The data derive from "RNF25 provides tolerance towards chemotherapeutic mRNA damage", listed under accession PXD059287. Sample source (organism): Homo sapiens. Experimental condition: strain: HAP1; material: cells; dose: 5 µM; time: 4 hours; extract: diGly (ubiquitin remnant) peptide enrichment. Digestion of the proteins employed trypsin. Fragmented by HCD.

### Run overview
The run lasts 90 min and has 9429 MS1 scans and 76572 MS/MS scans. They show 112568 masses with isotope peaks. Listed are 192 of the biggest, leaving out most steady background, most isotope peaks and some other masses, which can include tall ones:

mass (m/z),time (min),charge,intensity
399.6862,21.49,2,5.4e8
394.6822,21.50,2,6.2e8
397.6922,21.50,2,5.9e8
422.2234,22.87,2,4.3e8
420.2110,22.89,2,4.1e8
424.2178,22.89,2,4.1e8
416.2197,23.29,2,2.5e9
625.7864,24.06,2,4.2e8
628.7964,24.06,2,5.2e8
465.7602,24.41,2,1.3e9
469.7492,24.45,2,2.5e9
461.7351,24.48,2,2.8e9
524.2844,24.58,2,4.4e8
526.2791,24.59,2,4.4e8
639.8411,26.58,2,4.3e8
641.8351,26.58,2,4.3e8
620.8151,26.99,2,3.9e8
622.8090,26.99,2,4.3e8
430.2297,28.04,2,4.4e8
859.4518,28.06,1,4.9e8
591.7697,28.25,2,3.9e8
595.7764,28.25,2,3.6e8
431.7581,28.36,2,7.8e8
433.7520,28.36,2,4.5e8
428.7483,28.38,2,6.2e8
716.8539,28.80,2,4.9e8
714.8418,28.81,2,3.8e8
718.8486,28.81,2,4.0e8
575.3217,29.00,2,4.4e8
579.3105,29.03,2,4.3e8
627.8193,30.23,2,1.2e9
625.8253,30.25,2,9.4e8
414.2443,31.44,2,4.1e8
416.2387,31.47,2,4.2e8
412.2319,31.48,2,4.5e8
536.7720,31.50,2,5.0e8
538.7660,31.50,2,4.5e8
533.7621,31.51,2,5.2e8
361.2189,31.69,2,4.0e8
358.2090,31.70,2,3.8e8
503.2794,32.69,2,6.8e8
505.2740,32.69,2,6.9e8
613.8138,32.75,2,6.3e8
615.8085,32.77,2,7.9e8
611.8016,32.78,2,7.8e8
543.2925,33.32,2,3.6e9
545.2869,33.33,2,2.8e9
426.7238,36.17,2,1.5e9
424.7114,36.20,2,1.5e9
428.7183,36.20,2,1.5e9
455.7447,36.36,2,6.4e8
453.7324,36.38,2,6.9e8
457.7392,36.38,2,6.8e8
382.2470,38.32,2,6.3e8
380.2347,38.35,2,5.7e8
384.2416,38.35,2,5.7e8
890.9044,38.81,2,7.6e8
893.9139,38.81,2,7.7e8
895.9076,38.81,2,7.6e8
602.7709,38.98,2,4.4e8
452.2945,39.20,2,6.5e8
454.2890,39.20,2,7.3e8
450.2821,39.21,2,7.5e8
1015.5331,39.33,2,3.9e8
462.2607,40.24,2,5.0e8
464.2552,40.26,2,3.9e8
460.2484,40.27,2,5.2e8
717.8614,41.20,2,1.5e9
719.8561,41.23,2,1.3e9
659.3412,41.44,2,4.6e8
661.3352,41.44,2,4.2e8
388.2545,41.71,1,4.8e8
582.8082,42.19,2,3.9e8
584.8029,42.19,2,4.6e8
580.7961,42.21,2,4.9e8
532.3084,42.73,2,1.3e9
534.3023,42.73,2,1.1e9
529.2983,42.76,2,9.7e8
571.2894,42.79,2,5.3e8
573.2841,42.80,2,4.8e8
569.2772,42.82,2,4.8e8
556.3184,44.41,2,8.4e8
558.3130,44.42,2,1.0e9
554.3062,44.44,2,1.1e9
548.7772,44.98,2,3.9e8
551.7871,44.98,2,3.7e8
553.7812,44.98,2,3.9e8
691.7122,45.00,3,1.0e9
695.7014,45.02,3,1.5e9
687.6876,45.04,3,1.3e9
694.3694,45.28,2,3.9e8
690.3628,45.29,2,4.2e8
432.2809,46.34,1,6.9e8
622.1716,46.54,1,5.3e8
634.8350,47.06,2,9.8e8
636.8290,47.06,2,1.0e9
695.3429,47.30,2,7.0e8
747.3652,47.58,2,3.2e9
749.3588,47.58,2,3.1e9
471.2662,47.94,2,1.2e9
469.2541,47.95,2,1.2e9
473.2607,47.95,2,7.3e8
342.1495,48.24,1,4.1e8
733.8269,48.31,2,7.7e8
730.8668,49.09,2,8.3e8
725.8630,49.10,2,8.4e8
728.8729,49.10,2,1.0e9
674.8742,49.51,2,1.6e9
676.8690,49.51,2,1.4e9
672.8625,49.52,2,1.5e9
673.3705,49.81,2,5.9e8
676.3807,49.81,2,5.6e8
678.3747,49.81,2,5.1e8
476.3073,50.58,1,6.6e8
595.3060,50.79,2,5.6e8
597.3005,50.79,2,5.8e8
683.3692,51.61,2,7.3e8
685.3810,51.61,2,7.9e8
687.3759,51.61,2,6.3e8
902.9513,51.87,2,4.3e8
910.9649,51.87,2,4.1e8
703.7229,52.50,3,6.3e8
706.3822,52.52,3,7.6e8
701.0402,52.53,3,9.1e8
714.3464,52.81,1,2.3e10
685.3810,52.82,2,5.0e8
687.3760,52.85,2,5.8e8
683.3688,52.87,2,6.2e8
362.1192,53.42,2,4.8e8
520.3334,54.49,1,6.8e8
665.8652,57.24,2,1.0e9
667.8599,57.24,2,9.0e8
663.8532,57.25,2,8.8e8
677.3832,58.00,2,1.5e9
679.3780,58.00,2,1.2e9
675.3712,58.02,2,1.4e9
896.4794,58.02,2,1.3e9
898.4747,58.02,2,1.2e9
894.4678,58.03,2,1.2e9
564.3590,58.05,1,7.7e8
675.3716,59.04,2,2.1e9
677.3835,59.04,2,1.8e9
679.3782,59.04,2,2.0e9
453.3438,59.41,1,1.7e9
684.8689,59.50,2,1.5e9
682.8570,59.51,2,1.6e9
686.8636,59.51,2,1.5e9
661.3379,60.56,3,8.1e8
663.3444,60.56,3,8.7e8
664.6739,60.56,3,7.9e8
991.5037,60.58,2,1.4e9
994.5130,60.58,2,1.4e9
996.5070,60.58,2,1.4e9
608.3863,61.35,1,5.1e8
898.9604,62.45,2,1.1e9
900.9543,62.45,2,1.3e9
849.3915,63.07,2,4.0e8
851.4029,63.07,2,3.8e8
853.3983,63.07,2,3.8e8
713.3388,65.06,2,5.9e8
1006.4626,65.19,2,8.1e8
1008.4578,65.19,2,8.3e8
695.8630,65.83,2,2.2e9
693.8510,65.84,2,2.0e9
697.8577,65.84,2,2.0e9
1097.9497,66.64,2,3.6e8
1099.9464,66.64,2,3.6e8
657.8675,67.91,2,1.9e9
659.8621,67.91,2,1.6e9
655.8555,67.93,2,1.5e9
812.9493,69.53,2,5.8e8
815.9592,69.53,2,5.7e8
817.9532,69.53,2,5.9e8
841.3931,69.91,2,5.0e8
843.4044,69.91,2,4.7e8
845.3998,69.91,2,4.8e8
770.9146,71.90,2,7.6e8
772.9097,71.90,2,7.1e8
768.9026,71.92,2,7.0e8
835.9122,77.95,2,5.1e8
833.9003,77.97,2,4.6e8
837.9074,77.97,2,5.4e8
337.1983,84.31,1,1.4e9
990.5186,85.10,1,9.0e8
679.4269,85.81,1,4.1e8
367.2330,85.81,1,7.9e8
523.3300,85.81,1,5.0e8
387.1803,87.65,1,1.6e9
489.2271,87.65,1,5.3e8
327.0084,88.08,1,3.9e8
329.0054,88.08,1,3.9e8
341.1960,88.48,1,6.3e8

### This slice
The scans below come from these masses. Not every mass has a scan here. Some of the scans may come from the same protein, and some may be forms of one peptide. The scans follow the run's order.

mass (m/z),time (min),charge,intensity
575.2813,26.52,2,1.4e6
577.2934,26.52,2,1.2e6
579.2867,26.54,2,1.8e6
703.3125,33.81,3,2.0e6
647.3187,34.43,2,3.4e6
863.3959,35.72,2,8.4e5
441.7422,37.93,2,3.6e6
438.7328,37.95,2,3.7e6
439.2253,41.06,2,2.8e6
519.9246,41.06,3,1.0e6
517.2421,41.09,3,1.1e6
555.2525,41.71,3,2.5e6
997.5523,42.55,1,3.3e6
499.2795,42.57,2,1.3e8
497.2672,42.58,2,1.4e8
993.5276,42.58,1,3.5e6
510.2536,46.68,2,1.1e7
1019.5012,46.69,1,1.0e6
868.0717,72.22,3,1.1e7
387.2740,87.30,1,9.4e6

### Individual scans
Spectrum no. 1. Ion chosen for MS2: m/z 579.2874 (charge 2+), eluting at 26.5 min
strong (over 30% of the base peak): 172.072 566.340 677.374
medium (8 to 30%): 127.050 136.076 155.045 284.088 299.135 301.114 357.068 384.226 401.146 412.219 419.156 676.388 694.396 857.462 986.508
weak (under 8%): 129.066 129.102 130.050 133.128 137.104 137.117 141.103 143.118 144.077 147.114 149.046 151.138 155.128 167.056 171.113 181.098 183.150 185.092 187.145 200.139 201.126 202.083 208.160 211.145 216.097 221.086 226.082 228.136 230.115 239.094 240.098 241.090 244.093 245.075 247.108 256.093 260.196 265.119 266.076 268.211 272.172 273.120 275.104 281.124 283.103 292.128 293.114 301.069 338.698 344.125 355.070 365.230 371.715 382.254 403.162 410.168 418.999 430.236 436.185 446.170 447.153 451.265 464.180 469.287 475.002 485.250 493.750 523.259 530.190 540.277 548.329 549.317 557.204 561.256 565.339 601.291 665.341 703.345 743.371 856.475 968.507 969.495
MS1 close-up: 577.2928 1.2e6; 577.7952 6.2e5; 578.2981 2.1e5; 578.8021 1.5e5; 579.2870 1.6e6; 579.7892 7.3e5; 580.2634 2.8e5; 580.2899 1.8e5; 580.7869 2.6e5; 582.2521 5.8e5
Candidate sequences:
1. GNEYQPSNIK(+8): confident, 99%
Peak assignments:
- y5, 566.34
- b2, 172.07
- y6-NH3, 677.37
- imm Y, 136.08
- b3, 301.11
- b2-NH3, 155.05
- b3-NH3, 284.09
- int PSN, 299.14
- y7, 857.46
- y6-H2O, 676.39
- y8, 986.51
- int PSNI, 412.22
- y6, 694.40
- y1, 155.13
- int YQ, 292.13
- y4, 469.29
- int NE, 244.09
- y5-H2O, 548.33
- b4-NH3, 447.15
- y3, 382.25
- int EY-CO, 265.12
- y2, 268.21
- int PSN-H2O, 281.12
- int SN, 202.08
- y5-NH3, 549.32
- b4, 464.18
- y1-H2O, 137.12
- a2, 144.08
- y8²⁺, 493.75
- int EY-H2O, 275.10
- int NE-CO, 216.10
- b3-H2O, 283.10
- b4-H2O, 446.17
- y6-H2O²⁺, 338.70
- a4, 436.19
- int EY, 293.11
- a3, 273.12
- y3-NH3, 365.23
- int NI, 228.14
- int NE-H2O, 226.08
- int NI-CO, 200.14
- int PS, 185.09

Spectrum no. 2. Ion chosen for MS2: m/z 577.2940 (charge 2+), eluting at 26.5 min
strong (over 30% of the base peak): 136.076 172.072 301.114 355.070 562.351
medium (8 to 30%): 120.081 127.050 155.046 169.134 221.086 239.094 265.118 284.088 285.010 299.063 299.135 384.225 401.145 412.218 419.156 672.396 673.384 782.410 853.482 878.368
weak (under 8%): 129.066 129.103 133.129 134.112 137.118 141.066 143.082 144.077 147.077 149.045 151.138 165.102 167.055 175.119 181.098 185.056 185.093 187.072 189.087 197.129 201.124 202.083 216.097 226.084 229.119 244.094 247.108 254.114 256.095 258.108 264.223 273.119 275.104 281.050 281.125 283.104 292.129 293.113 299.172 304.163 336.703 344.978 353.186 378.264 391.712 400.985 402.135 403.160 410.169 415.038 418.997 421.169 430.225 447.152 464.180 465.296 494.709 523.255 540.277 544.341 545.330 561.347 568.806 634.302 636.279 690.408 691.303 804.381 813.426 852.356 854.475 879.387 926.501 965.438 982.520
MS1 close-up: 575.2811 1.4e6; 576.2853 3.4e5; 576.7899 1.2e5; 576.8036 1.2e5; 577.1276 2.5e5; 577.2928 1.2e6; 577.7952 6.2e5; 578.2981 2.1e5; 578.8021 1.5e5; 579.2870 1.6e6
Compared with scan 1, this peptide measures about 3.99 Da lighter. The peaks in common include that scan's b2, b3 and b4. Shifted by that mass: scan 1's y1 to 151.14, y2 to 264.22, y3 to 378.26, y4 to 465.30, y5 to 562.35.
Candidate sequences:
1. GNEYQPSNIK(+4): confident, 99%
Peak assignments:
- y5, 562.35
- b2, 172.07
- imm Y, 136.08
- b3, 301.11
- y6-NH3, 673.38
- b3-NH3, 284.09
- b2-NH3, 155.05
- y7, 853.48
- int PSN, 299.14
- y6-H2O, 672.40
- int PSNI, 412.22
- int EY-CO, 265.12
- y6, 690.41
- y4, 465.30
- y1, 151.14
- int NE, 244.09
- b4-NH3, 447.15
- y5-H2O, 544.34
- int PSN-H2O, 281.13
- y2, 264.22
- int EY-H2O, 275.10
- b3-H2O, 283.10
- int YQ, 292.13
- y8, 982.52
- y3, 378.26
- b4, 464.18
- int SN, 202.08
- int EYQ-H2O, 403.16
- y9-NH3²⁺, 540.28
- y1-H2O, 133.13
- a2, 144.08
- a3, 273.12
- int NE-CO, 216.10
- y1-NH3, 134.11
- y6-H2O²⁺, 336.70
- int NE-H2O, 226.08
- int EYQ, 421.17
- int EY, 293.11
- y5-NH3, 545.33
- int PS, 185.09

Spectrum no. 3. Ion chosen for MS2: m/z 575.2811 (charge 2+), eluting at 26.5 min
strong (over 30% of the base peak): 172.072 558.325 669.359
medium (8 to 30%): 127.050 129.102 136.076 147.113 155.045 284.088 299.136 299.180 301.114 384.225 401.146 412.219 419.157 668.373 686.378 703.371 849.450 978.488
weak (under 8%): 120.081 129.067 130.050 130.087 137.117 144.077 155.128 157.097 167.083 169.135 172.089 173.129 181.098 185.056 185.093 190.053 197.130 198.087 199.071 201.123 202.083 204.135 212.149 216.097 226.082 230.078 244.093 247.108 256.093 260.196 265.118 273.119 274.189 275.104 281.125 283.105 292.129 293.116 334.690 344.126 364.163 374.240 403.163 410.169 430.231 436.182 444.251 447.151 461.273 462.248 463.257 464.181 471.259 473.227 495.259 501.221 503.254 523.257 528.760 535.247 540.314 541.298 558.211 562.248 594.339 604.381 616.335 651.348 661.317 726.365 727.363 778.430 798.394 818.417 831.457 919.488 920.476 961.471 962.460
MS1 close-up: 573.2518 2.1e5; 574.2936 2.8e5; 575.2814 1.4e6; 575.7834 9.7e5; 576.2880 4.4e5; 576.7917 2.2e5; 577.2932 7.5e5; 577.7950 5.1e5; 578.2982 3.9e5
Relative to scan 2, this peptide measures about 4.03 Da lighter. Shared peaks include scan 2's b2, b3 and b4. Moved by the same mass: that scan's y1 to 147.11, y2 to 260.20, y3 to 374.24, y4 to 461.27, y5 to 558.33.
Candidate sequences:
1. GNEYQPSNIK: confident, 99%
Peak assignments:
- y5, 558.33
- b2, 172.07
- y6-NH3, 669.36
- b3, 301.11
- imm Y, 136.08
- b3-NH3, 284.09
- b2-NH3, 155.05
- y7, 849.45
- y1-H2O, 129.10
- int PSN, 299.14
- y6-H2O, 668.37
- y1, 147.11
- int PSNI, 412.22
- y6, 686.38
- y8, 978.49
- int YQ, 292.13
- y2, 260.20
- y4, 461.27
- int NE, 244.09
- y3, 374.24
- y5-H2O, 540.31
- int SN, 202.08
- int PSN-H2O, 281.13
- a2, 144.08
- y1-NH3, 130.09
- b4-NH3, 447.15
- y5-NH3, 541.30
- b4, 464.18
- int PS-CO, 157.10
- a4, 436.18
- int PS, 185.09
- int NE-CO, 216.10
- int NE-H2O, 226.08
- int PS-H2O, 167.08
- y6-H2O²⁺, 334.69
- b3-H2O, 283.11
- a3, 273.12
- y4-NH3, 444.25
- y8-NH3, 961.47

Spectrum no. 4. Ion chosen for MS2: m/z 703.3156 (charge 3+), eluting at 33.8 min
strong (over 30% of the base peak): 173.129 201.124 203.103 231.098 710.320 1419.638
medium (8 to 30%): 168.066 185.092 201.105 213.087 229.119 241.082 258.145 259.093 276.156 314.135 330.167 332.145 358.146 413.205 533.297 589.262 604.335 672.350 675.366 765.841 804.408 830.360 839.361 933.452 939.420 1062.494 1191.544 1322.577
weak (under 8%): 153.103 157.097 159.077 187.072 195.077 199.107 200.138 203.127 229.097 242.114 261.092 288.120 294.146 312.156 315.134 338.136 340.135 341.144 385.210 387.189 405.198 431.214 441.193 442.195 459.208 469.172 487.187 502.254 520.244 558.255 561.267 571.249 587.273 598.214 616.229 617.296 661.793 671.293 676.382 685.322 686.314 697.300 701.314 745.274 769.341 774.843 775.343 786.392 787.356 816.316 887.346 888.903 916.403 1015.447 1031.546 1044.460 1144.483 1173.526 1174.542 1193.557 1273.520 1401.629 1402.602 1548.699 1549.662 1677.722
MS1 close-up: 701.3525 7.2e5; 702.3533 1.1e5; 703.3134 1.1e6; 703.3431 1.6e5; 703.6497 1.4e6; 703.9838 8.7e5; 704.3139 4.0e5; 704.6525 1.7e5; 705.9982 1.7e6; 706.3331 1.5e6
Candidate sequences:
1. TETVEEPMEEEEAAKEEK: confident, 99%
Peak assignments:
- y3²⁺, 203.10
- y12²⁺, 710.32
- b2, 231.10
- int TV-CO, 173.13
- y12, 1419.64
- int TV, 201.12
- b3-H2O, 314.14
- int EE, 259.09
- y10, 1191.54
- y9, 1062.49
- b3, 332.15
- y13-H2O²⁺, 765.84
- y6, 675.37
- y8, 933.45
- int ETV, 330.17
- y7, 804.41
- int EPM, 358.15
- y14²⁺, 839.36
- y4, 533.30
- y5, 604.34
- y2, 276.16
- b4-H2O, 413.21
- y11, 1322.58
- y2-H2O, 258.15
- int VE, 229.12
- y14-H2O²⁺, 830.36
- int EE-H2O, 241.08
- b2-H2O, 213.09
- y16²⁺, 939.42
- y13²⁺ M+1, 775.34
- int EEPM, 487.19
- y12-H2O²⁺, 701.31
- int ETVE, 459.21
- int ETV-H2O, 312.16
- int PMEEEE, 745.27
- b6-H2O, 671.29
- y3, 405.20
- y14, 1677.72
- y15²⁺, 888.90
- y11²⁺, 661.79
- int EPM-H2O, 340.14
- y13²⁺, 774.84
- y12-NH3, 1402.60
- y3-H2O, 387.19
- y7-H2O, 786.39
- int PMEEE, 616.23
- b4, 431.21
- int ME, 261.09
- y10-H2O²⁺, 587.27
- y12-H2O, 1401.63
- y10-H2O, 1173.53
- int AK, 200.14

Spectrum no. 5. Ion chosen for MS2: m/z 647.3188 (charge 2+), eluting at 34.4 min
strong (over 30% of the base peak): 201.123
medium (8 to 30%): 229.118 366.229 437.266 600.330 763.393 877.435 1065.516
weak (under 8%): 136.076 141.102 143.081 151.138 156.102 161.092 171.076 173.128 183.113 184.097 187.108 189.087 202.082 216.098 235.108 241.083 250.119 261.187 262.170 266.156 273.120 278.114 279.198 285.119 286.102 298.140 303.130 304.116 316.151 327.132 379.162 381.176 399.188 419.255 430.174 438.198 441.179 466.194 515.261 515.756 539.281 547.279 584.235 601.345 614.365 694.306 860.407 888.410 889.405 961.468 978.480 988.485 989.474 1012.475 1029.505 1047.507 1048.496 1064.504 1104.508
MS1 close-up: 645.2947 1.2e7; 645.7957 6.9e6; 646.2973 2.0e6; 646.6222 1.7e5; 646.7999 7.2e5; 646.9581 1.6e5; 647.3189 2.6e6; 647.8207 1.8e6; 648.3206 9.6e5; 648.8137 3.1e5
Candidate sequences:
1. DISTNYYASQK(+4): confident, 99%
Peak assignments:
- a2, 201.12
- y9, 1065.52
- b2, 229.12
- y5, 600.33
- y3, 366.23
- y4, 437.27
- y7, 877.44
- y6, 763.39
- y8, 978.48
- int ST-CO, 161.09
- imm Y, 136.08
- b3-H2O, 298.14
- int ST, 189.09
- y1, 151.14
- b3, 316.15
- int ST-H2O, 171.08
- int TN, 216.10
- y2-NH3, 262.17
- int STN, 303.13
- int STNY, 466.19
- y9-NH3, 1048.50
- y2, 279.20
- int NY, 278.11
- y7-NH3, 860.41
- y9-H2O, 1047.51
- b4-H2O, 399.19
- int NYY, 441.18
- int NY-CO, 250.12
- int STN-H2O, 285.12
- y4-H2O, 419.26
- int TNY, 379.16
- y2-H2O, 261.19
- b6, 694.31
- int YY, 327.13
- int YA, 235.11

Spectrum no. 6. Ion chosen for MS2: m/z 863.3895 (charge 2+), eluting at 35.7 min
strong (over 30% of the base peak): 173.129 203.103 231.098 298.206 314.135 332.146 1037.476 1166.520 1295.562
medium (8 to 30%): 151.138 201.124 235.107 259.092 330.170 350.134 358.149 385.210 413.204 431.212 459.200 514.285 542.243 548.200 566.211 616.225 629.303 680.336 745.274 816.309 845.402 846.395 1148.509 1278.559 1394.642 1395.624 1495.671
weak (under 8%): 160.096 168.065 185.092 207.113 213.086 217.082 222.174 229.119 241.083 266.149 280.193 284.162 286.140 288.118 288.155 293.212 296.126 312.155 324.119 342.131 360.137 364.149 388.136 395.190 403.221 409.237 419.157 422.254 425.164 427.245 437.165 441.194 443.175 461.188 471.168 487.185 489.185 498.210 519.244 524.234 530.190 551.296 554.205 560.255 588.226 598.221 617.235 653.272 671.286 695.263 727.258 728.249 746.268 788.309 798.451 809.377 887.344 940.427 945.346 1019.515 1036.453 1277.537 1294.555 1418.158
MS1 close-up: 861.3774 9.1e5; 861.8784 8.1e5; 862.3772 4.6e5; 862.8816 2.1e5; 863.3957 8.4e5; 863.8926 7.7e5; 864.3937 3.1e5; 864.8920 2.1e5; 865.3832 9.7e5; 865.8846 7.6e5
Against scan 4, this peptide measures about 382.16 Da lighter. Recurring here: scan 4's b2, b3 and b4. Shifted by that mass: that scan's y4 to 151.14 (y1 here), y5 to 222.17 (y2 here), y6 to 293.21 (y3 here), y7 to 422.25 (y4 here), y8 to 551.30 (y5 here).
Candidate sequences:
1. TETVEEPMEEEEAAK(+4): confident, 99%
Peak assignments:
- y9, 1037.48
- b2, 231.10
- b3-H2O, 314.14
- b3, 332.15
- y11, 1295.56
- a2, 203.10
- y10, 1166.52
- int TV-CO, 173.13
- b4-H2O, 413.20
- int TV, 201.12
- y12, 1394.64
- y6, 680.34
- int EE, 259.09
- int PMEEEE, 745.27
- y13, 1495.67
- y1, 151.14
- y10-H2O, 1148.51
- int PMEEE, 616.23
- b5-H2O, 542.24
- b4, 431.21
- y7, 809.38
- int EEPM, 487.19
- y4, 422.25
- int VE, 229.12
- b6-H2O, 671.29
- y5, 551.30
- y3, 293.21
- b2-H2O, 213.09
- y9²⁺, 519.24
- b5, 560.26
- y11-H2O, 1277.54
- y8, 940.43
- y2, 222.17
- a4, 403.22
- int EEE, 388.14
- int EE-H2O, 241.08

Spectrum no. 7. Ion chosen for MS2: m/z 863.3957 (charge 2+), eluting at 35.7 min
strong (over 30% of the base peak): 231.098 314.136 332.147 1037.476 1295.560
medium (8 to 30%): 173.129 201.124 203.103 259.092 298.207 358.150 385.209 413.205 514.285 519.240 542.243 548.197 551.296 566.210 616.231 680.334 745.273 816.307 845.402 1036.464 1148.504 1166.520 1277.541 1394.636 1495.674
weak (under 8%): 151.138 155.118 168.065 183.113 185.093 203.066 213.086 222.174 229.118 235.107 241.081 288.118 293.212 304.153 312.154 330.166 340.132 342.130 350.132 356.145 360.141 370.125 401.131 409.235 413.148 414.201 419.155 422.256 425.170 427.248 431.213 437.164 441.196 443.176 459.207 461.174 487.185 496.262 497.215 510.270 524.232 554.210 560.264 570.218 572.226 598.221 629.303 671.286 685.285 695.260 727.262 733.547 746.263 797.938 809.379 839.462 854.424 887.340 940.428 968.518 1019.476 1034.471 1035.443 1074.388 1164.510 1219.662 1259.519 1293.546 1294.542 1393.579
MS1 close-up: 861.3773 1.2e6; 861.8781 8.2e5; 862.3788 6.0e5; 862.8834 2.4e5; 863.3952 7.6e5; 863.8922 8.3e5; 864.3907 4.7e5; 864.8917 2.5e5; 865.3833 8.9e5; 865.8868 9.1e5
Same precursor as scan 6 and at about the same time. Shared peaks include scan 6's y7, y8, y9, y9²⁺, y10, y11, y12 and y13.
Candidate sequences:
1. TETVEEPMEEEEAAK(+4): probable, 90%
Peak assignments:
- y9, 1037.48
- b2, 231.10
- y11, 1295.56
- b3-H2O, 314.14
- b3, 332.15
- a2, 203.10
- y10, 1166.52
- int TV-CO, 173.13
- b4-H2O, 413.21
- y12, 1394.64
- int TV, 201.12
- y11-H2O, 1277.54
- int PMEEEE, 745.27
- y13, 1495.67
- int PMEEE, 616.23
- int EE, 259.09
- y9²⁺, 519.24
- b5-H2O, 542.24
- y6, 680.33
- y10-H2O, 1148.50
- y5, 551.30
- int ETV-H2O, 312.15
- int EEPM, 487.19
- int ETV, 330.17
- b2-H2O, 213.09
- int VE, 229.12
- y1, 151.14
- y4, 422.26
- y7, 809.38
- b4, 431.21
- y8, 940.43
- y3, 293.21
- y2, 222.17
- b6-H2O, 671.29
- int ETVE, 459.21
- b5, 560.26
- y9-H2O, 1019.48
- int TV-H2O, 183.11
- int EE-H2O, 241.08
- a3, 304.15
- int EEP, 356.15

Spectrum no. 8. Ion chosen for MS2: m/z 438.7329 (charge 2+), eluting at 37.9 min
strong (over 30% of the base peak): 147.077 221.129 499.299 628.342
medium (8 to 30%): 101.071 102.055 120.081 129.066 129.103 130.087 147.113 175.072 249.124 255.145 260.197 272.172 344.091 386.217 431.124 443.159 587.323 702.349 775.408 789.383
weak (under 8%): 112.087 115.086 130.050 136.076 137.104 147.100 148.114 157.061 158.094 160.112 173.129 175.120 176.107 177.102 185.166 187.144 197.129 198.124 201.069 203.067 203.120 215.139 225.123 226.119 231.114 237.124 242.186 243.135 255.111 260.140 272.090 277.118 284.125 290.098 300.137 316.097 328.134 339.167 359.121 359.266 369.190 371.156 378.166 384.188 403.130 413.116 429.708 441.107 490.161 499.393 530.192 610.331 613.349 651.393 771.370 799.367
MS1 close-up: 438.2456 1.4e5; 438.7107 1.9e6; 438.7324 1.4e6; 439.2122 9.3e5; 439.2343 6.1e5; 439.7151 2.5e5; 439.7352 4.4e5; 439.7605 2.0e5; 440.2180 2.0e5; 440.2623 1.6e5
Candidate sequences:
1. TFEINPR: confident, 99%
Peak assignments:
- a2, 221.13
- y5, 628.34
- y4, 499.30
- imm F, 120.08
- b2, 249.12
- b6, 702.35
- imm E, 102.06
- y2-NH3, 255.15
- y6, 775.41
- y2, 272.17
- y3, 386.22
- y5-H2O, 610.33
- int FE, 277.12
- y3-NH3, 369.19
- y1, 175.12
- b3, 378.17
- y1-NH3, 158.09
- int EI-CO, 215.14
- b2-H2O, 231.11
- int EI-H2O, 225.12
- int EI, 243.14
- imm R-NH3, 112.09

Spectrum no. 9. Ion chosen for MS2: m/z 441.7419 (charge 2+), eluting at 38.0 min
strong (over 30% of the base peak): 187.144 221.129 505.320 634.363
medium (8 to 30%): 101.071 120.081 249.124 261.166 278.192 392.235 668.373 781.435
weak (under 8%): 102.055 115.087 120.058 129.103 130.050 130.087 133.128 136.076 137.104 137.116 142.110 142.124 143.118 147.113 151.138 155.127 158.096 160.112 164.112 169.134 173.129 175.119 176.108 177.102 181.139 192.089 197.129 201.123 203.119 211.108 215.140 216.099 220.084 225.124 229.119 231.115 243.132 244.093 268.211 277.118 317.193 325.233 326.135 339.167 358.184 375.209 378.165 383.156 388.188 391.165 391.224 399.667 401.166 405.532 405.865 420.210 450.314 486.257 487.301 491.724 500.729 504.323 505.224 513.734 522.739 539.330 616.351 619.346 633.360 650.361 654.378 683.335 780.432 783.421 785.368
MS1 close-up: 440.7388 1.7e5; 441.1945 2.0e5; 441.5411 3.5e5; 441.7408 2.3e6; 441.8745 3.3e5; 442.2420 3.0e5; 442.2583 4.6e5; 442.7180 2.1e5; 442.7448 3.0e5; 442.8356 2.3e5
Against scan 8, this peptide measures about 6.02 Da heavier. Recurring here: scan 8's b2 and b3. Moved by the same mass: that scan's y1 to 181.14, y2 to 278.19, y3 to 392.24, y4 to 505.32, y5 to 634.36.
Candidate sequences:
1. TFEINPR(+6): confident, 99%
Peak assignments:
- a2, 221.13
- y5, 634.36
- y4, 505.32
- imm F, 120.08
- b2, 249.12
- y6, 781.44
- y2-NH3, 261.17
- y3, 392.24
- y2, 278.19
- y5-H2O, 616.35
- y3-NH3, 375.21
- int FE, 277.12
- int EI-CO, 215.14
- y1, 181.14
- imm E, 102.06
- b3, 378.17
- b2-H2O, 231.12
- y1-NH3, 164.11
- int EI, 243.13
- int EI-H2O, 225.12

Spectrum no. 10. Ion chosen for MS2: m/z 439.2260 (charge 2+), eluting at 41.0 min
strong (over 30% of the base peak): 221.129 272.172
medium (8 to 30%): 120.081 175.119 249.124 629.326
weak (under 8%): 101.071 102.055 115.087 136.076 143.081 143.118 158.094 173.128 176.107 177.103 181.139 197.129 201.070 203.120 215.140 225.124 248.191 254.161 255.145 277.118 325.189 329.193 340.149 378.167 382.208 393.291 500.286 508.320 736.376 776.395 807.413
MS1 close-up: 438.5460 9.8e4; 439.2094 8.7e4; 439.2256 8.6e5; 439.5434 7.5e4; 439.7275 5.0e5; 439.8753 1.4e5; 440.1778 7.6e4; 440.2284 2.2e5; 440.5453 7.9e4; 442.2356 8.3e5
Relative to scan 8, this peptide measures about 0.99 Da heavier. Shared peaks include that scan's b2, b3, y1 and y2. Shifted by that mass: scan 8's y4 to 500.29, y5 to 629.33, y6 to 776.40.
Candidate sequences:
1. TFEIN(deam)PR: confident, 99%
Peak assignments:
- y2, 272.17
- a2, 221.13
- imm F, 120.08
- y5, 629.33
- b2, 249.12
- y1, 175.12
- y2-NH3, 255.15
- int FE, 277.12
- b3, 378.17
- y4, 500.29
- imm E, 102.06
- y6, 776.40
- y1-NH3, 158.09
- y2-H2O, 254.16

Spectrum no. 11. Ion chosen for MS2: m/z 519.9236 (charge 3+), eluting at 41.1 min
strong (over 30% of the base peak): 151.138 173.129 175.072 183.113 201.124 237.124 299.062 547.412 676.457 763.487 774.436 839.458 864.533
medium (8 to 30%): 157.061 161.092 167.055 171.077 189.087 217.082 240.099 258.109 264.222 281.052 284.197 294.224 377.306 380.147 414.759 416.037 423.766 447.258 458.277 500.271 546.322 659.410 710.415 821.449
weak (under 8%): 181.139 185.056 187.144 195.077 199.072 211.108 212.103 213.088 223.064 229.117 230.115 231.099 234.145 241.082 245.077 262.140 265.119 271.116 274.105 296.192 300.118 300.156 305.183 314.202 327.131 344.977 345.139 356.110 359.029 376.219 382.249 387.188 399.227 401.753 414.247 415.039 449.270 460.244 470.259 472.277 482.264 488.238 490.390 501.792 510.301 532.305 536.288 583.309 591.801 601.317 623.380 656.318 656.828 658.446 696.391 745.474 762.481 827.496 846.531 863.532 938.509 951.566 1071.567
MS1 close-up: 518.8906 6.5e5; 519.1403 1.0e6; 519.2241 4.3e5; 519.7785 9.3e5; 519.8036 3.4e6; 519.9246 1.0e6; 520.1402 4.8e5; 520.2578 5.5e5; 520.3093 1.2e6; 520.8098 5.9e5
Candidate sequences:
1. EVEEDEYK(+4)AFYK(+4): unlikely, 30%
Peak assignments:
- y1, 151.14
- a2, 201.12
- y4, 532.31
- b2, 229.12
- y10-H2O²⁺, 656.32
- y7-NH3²⁺, 470.26
- b2-H2O, 211.11
- y2, 314.20
- y6, 827.50
- y9-H2O²⁺, 591.80
- y6²⁺, 414.25
- y8²⁺, 536.29
- y8, 1071.57
- y2-H2O, 296.19
- y7-H2O, 938.51

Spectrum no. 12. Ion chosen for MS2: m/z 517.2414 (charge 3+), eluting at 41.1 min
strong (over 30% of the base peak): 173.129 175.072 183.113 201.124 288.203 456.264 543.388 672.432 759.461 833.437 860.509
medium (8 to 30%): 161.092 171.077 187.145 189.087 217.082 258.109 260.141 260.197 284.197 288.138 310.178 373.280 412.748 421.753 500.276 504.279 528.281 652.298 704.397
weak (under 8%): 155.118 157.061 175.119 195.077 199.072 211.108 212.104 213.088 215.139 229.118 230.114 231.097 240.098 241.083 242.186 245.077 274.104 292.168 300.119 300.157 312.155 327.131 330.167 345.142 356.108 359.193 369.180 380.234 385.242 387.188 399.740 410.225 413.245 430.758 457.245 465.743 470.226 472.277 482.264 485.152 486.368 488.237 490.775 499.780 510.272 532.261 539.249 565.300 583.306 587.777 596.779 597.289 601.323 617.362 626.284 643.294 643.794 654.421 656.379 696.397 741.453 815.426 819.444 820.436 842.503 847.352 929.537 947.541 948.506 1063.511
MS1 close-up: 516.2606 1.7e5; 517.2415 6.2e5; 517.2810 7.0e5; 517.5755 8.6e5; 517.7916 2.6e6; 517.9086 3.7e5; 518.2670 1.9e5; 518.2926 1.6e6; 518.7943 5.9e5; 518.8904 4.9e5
Candidate sequences:
1. EVEEDEYKAFYK: probable, 90%
Peak assignments:
- a2, 201.12
- y4, 528.28
- y2, 310.18
- y10-H2O²⁺, 652.30
- y6, 819.44
- y9-H2O²⁺, 587.78
- y5, 656.38
- b2-H2O, 211.11
- y7-H2O²⁺, 465.74
- y3, 457.25
- b2, 229.12
- y8²⁺, 532.26
- y8, 1063.51
- y6²⁺, 410.23
- y4-H2O, 510.27
- y2-H2O, 292.17
- a3, 330.17
- y9²⁺, 596.78
Probably co-isolated: SSTSEGLLLK (2+, m/z 517.79): b2 175.07, y2 260.20, y3 373.28, y4 486.37, y5 543.39, y6 672.43, y7 759.46, y8 860.51, y9 947.54

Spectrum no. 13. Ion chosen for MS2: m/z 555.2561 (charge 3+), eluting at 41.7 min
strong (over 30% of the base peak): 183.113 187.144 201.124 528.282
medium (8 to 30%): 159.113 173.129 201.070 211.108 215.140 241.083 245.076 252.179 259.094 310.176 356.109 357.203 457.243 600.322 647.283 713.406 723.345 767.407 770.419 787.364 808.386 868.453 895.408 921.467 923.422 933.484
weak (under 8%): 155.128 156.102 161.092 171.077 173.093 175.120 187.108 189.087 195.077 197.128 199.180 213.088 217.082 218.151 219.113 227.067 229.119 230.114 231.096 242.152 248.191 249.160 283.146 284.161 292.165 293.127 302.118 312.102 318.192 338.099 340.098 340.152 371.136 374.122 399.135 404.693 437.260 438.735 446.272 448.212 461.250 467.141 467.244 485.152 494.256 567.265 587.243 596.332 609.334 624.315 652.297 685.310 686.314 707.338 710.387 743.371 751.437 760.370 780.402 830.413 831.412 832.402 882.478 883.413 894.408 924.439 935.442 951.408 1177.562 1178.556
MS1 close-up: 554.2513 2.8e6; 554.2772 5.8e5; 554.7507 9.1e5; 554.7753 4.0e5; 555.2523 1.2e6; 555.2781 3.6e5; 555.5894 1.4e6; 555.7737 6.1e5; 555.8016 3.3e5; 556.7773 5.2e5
Against scan 12, this peptide measures about 114.04 Da heavier. Recurring here: scan 12's b2, y2, y3 and y4. Shifted by that mass, divided by the ion's charge: that scan's y5 to 770.42, y6 to 933.48, y6²⁺ to 467.24, y8 to 1177.56.
Candidate sequences:
1. EVEEDEYK(gg)AFYK: confident, 99%
Peak assignments:
- y4, 528.28
- a2, 201.12
- y2, 310.18
- y5, 770.42
- y3, 457.24
- b2-H2O, 211.11
- y6, 933.48
- b2, 229.12
- y8 M+1, 1178.56
- y8, 1177.56
- b3-H2O, 340.15
- y2-H2O, 292.17
- y6²⁺, 467.24

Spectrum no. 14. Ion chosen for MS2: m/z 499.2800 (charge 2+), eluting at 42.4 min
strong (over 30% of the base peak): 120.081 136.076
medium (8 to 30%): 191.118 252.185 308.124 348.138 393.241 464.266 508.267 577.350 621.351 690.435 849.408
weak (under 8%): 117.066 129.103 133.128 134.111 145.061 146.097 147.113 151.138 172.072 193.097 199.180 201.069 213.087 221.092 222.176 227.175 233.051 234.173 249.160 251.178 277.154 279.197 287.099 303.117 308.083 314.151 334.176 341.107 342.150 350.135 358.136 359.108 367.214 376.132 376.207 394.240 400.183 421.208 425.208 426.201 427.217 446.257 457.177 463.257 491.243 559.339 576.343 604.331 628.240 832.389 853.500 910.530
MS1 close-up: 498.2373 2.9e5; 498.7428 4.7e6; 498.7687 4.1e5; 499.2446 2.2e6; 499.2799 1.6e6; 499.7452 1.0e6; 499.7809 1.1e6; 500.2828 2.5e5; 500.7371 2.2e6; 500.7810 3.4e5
Candidate sequences:
1. SGYLLPDTK(+4): confident, 99%
Peak assignments:
- imm Y, 136.08
- y4, 464.27
- y2, 252.19
- y5, 577.35
- b3, 308.12
- y6, 690.44
- y1-H2O, 133.13
- y1, 151.14
- y4-H2O, 446.26
- b2, 145.06
- a2, 117.07
- y1-NH3, 134.11
- y2-H2O, 234.17
- y3, 367.21
- b4, 421.21
- y5-H2O, 559.34
- y7, 853.50
- int LPDT, 427.22
- int GYL, 334.18

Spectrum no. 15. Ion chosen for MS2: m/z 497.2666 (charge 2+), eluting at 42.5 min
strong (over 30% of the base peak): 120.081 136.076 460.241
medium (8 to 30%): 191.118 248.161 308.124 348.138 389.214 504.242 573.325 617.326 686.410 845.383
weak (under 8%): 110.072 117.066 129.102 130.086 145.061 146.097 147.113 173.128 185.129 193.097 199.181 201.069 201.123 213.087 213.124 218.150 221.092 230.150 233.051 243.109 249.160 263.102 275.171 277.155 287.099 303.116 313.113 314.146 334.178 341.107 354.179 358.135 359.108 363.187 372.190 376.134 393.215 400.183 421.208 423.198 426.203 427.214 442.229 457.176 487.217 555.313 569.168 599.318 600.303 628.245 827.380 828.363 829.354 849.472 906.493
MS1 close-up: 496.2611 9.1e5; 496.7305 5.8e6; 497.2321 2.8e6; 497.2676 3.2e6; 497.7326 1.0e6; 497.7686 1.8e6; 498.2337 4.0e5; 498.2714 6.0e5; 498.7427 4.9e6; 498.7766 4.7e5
Compared with scan 14, the neutral mass is about 4.03 Da lighter. Shared peaks include that scan's b2, b3 and b4. Shifted by that mass: that scan's y1 to 147.11, y2 to 248.16, y3 to 363.19, y4 to 460.24, y5 to 573.33.
Candidate sequences:
1. SGYLLPDTK: confident, 99%
Peak assignments:
- imm Y, 136.08
- y4, 460.24
- y2, 248.16
- b3, 308.12
- y5, 573.33
- y6, 686.41
- int YL-CO, 249.16
- y1, 147.11
- y1-H2O, 129.10
- b2, 145.06
- int YL, 277.16
- a2, 117.07
- y3, 363.19
- y4-H2O, 442.23
- int PD, 213.09
- y1-NH3, 130.09
- b4, 421.21
- int GY-CO, 193.10
- y2-H2O, 230.15
- a4, 393.22
- y5-H2O, 555.31
- y7, 849.47
- y8, 906.49
- int GYL, 334.18
- int GY, 221.09

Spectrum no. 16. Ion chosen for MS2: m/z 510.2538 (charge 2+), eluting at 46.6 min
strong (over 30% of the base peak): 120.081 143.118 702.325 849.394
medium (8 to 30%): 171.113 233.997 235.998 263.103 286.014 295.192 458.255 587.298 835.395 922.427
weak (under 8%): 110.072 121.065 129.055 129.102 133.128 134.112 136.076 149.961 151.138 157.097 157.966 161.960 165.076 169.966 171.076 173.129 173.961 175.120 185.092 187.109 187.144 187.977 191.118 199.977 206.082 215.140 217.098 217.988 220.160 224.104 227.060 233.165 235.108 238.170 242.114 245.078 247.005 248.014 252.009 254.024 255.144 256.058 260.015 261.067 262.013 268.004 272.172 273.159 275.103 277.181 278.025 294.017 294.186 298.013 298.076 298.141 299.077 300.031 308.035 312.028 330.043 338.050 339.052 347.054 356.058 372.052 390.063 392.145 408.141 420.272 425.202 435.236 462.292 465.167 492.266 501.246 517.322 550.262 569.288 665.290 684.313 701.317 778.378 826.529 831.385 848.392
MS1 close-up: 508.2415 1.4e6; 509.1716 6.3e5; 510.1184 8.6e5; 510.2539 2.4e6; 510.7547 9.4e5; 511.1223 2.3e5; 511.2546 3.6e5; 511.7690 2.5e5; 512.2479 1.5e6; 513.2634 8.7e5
Candidate sequences:
1. GLFDEYGSK(+4): confident, 99%
Peak assignments:
- a2, 143.12
- imm F, 120.08
- y7, 849.39
- y6, 702.33
- y4, 458.26
- y5, 587.30
- y3, 295.19
- b2, 171.11
- int FD, 263.10
- y2, 238.17
- int FDE, 392.15
- imm Y, 136.08
- y1, 151.14
- y1-H2O, 133.13
- y5-H2O, 569.29
- int FD-CO, 235.11
- int DE, 245.08
- y7-H2O, 831.39
- y1-NH3, 134.11
- y6-H2O, 684.31
- y7²⁺, 425.20
- y2-H2O, 220.16
- y3-H2O, 277.18
- precursor-H2O²⁺, 501.25
- int DEY, 408.14

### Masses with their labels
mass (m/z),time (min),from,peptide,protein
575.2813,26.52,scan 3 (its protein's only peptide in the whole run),GNEYQPSNIK,MRPL34 (rests on one peptide)
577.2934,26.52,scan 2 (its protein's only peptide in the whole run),GNEYQPSNIK(+4),MRPL34 (rests on one peptide)
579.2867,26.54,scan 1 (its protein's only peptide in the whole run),GNEYQPSNIK(+8),MRPL34 (rests on one peptide)
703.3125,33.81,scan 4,TETVEEPMEEEEAAKEEK,HSP90B1
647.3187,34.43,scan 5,DISTNYYASQK(+4),HSP90B1
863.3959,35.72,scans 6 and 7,TETVEEPMEEEEAAK(+4),HSP90B1
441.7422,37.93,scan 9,TFEINPR(+6),HSP90B1 (or a close relative)
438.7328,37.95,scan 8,TFEINPR,HSP90B1 (or a close relative)
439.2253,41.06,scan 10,TFEIN(deam)PR,HSP90B1 (or a close relative)
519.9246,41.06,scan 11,EVEEDEYK(+4)AFYK(+4) (only a guess),"HSP90B1, if the peptide is right"
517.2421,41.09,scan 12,EVEEDEYKAFYK,HSP90B1
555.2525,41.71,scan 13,EVEEDEYK(gg)AFYK,HSP90B1
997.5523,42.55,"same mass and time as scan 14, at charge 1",SGYLLPDTK(+4),HSP90B1
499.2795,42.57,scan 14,SGYLLPDTK(+4),HSP90B1
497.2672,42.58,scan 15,SGYLLPDTK,HSP90B1
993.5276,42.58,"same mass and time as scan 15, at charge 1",SGYLLPDTK,HSP90B1
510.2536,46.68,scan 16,GLFDEYGSK(+4),HSP90B1 (or a close relative)
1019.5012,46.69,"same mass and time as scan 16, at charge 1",GLFDEYGSK(+4),HSP90B1 (or a close relative)
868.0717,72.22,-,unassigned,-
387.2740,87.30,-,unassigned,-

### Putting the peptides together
- Scans 4, 5, 6, 7, 8, 9, 10, 12, 13, 14, 15 and 16: 7 peptides of Endoplasmin (HSP90B1, P14625). These scans cover residues 286-303, 349-360, 396-404, 672-682, 684-690 and 725-733 of its 803 residues. 2 of the peptides could also come from a close relative. Scan 11 may belong here too.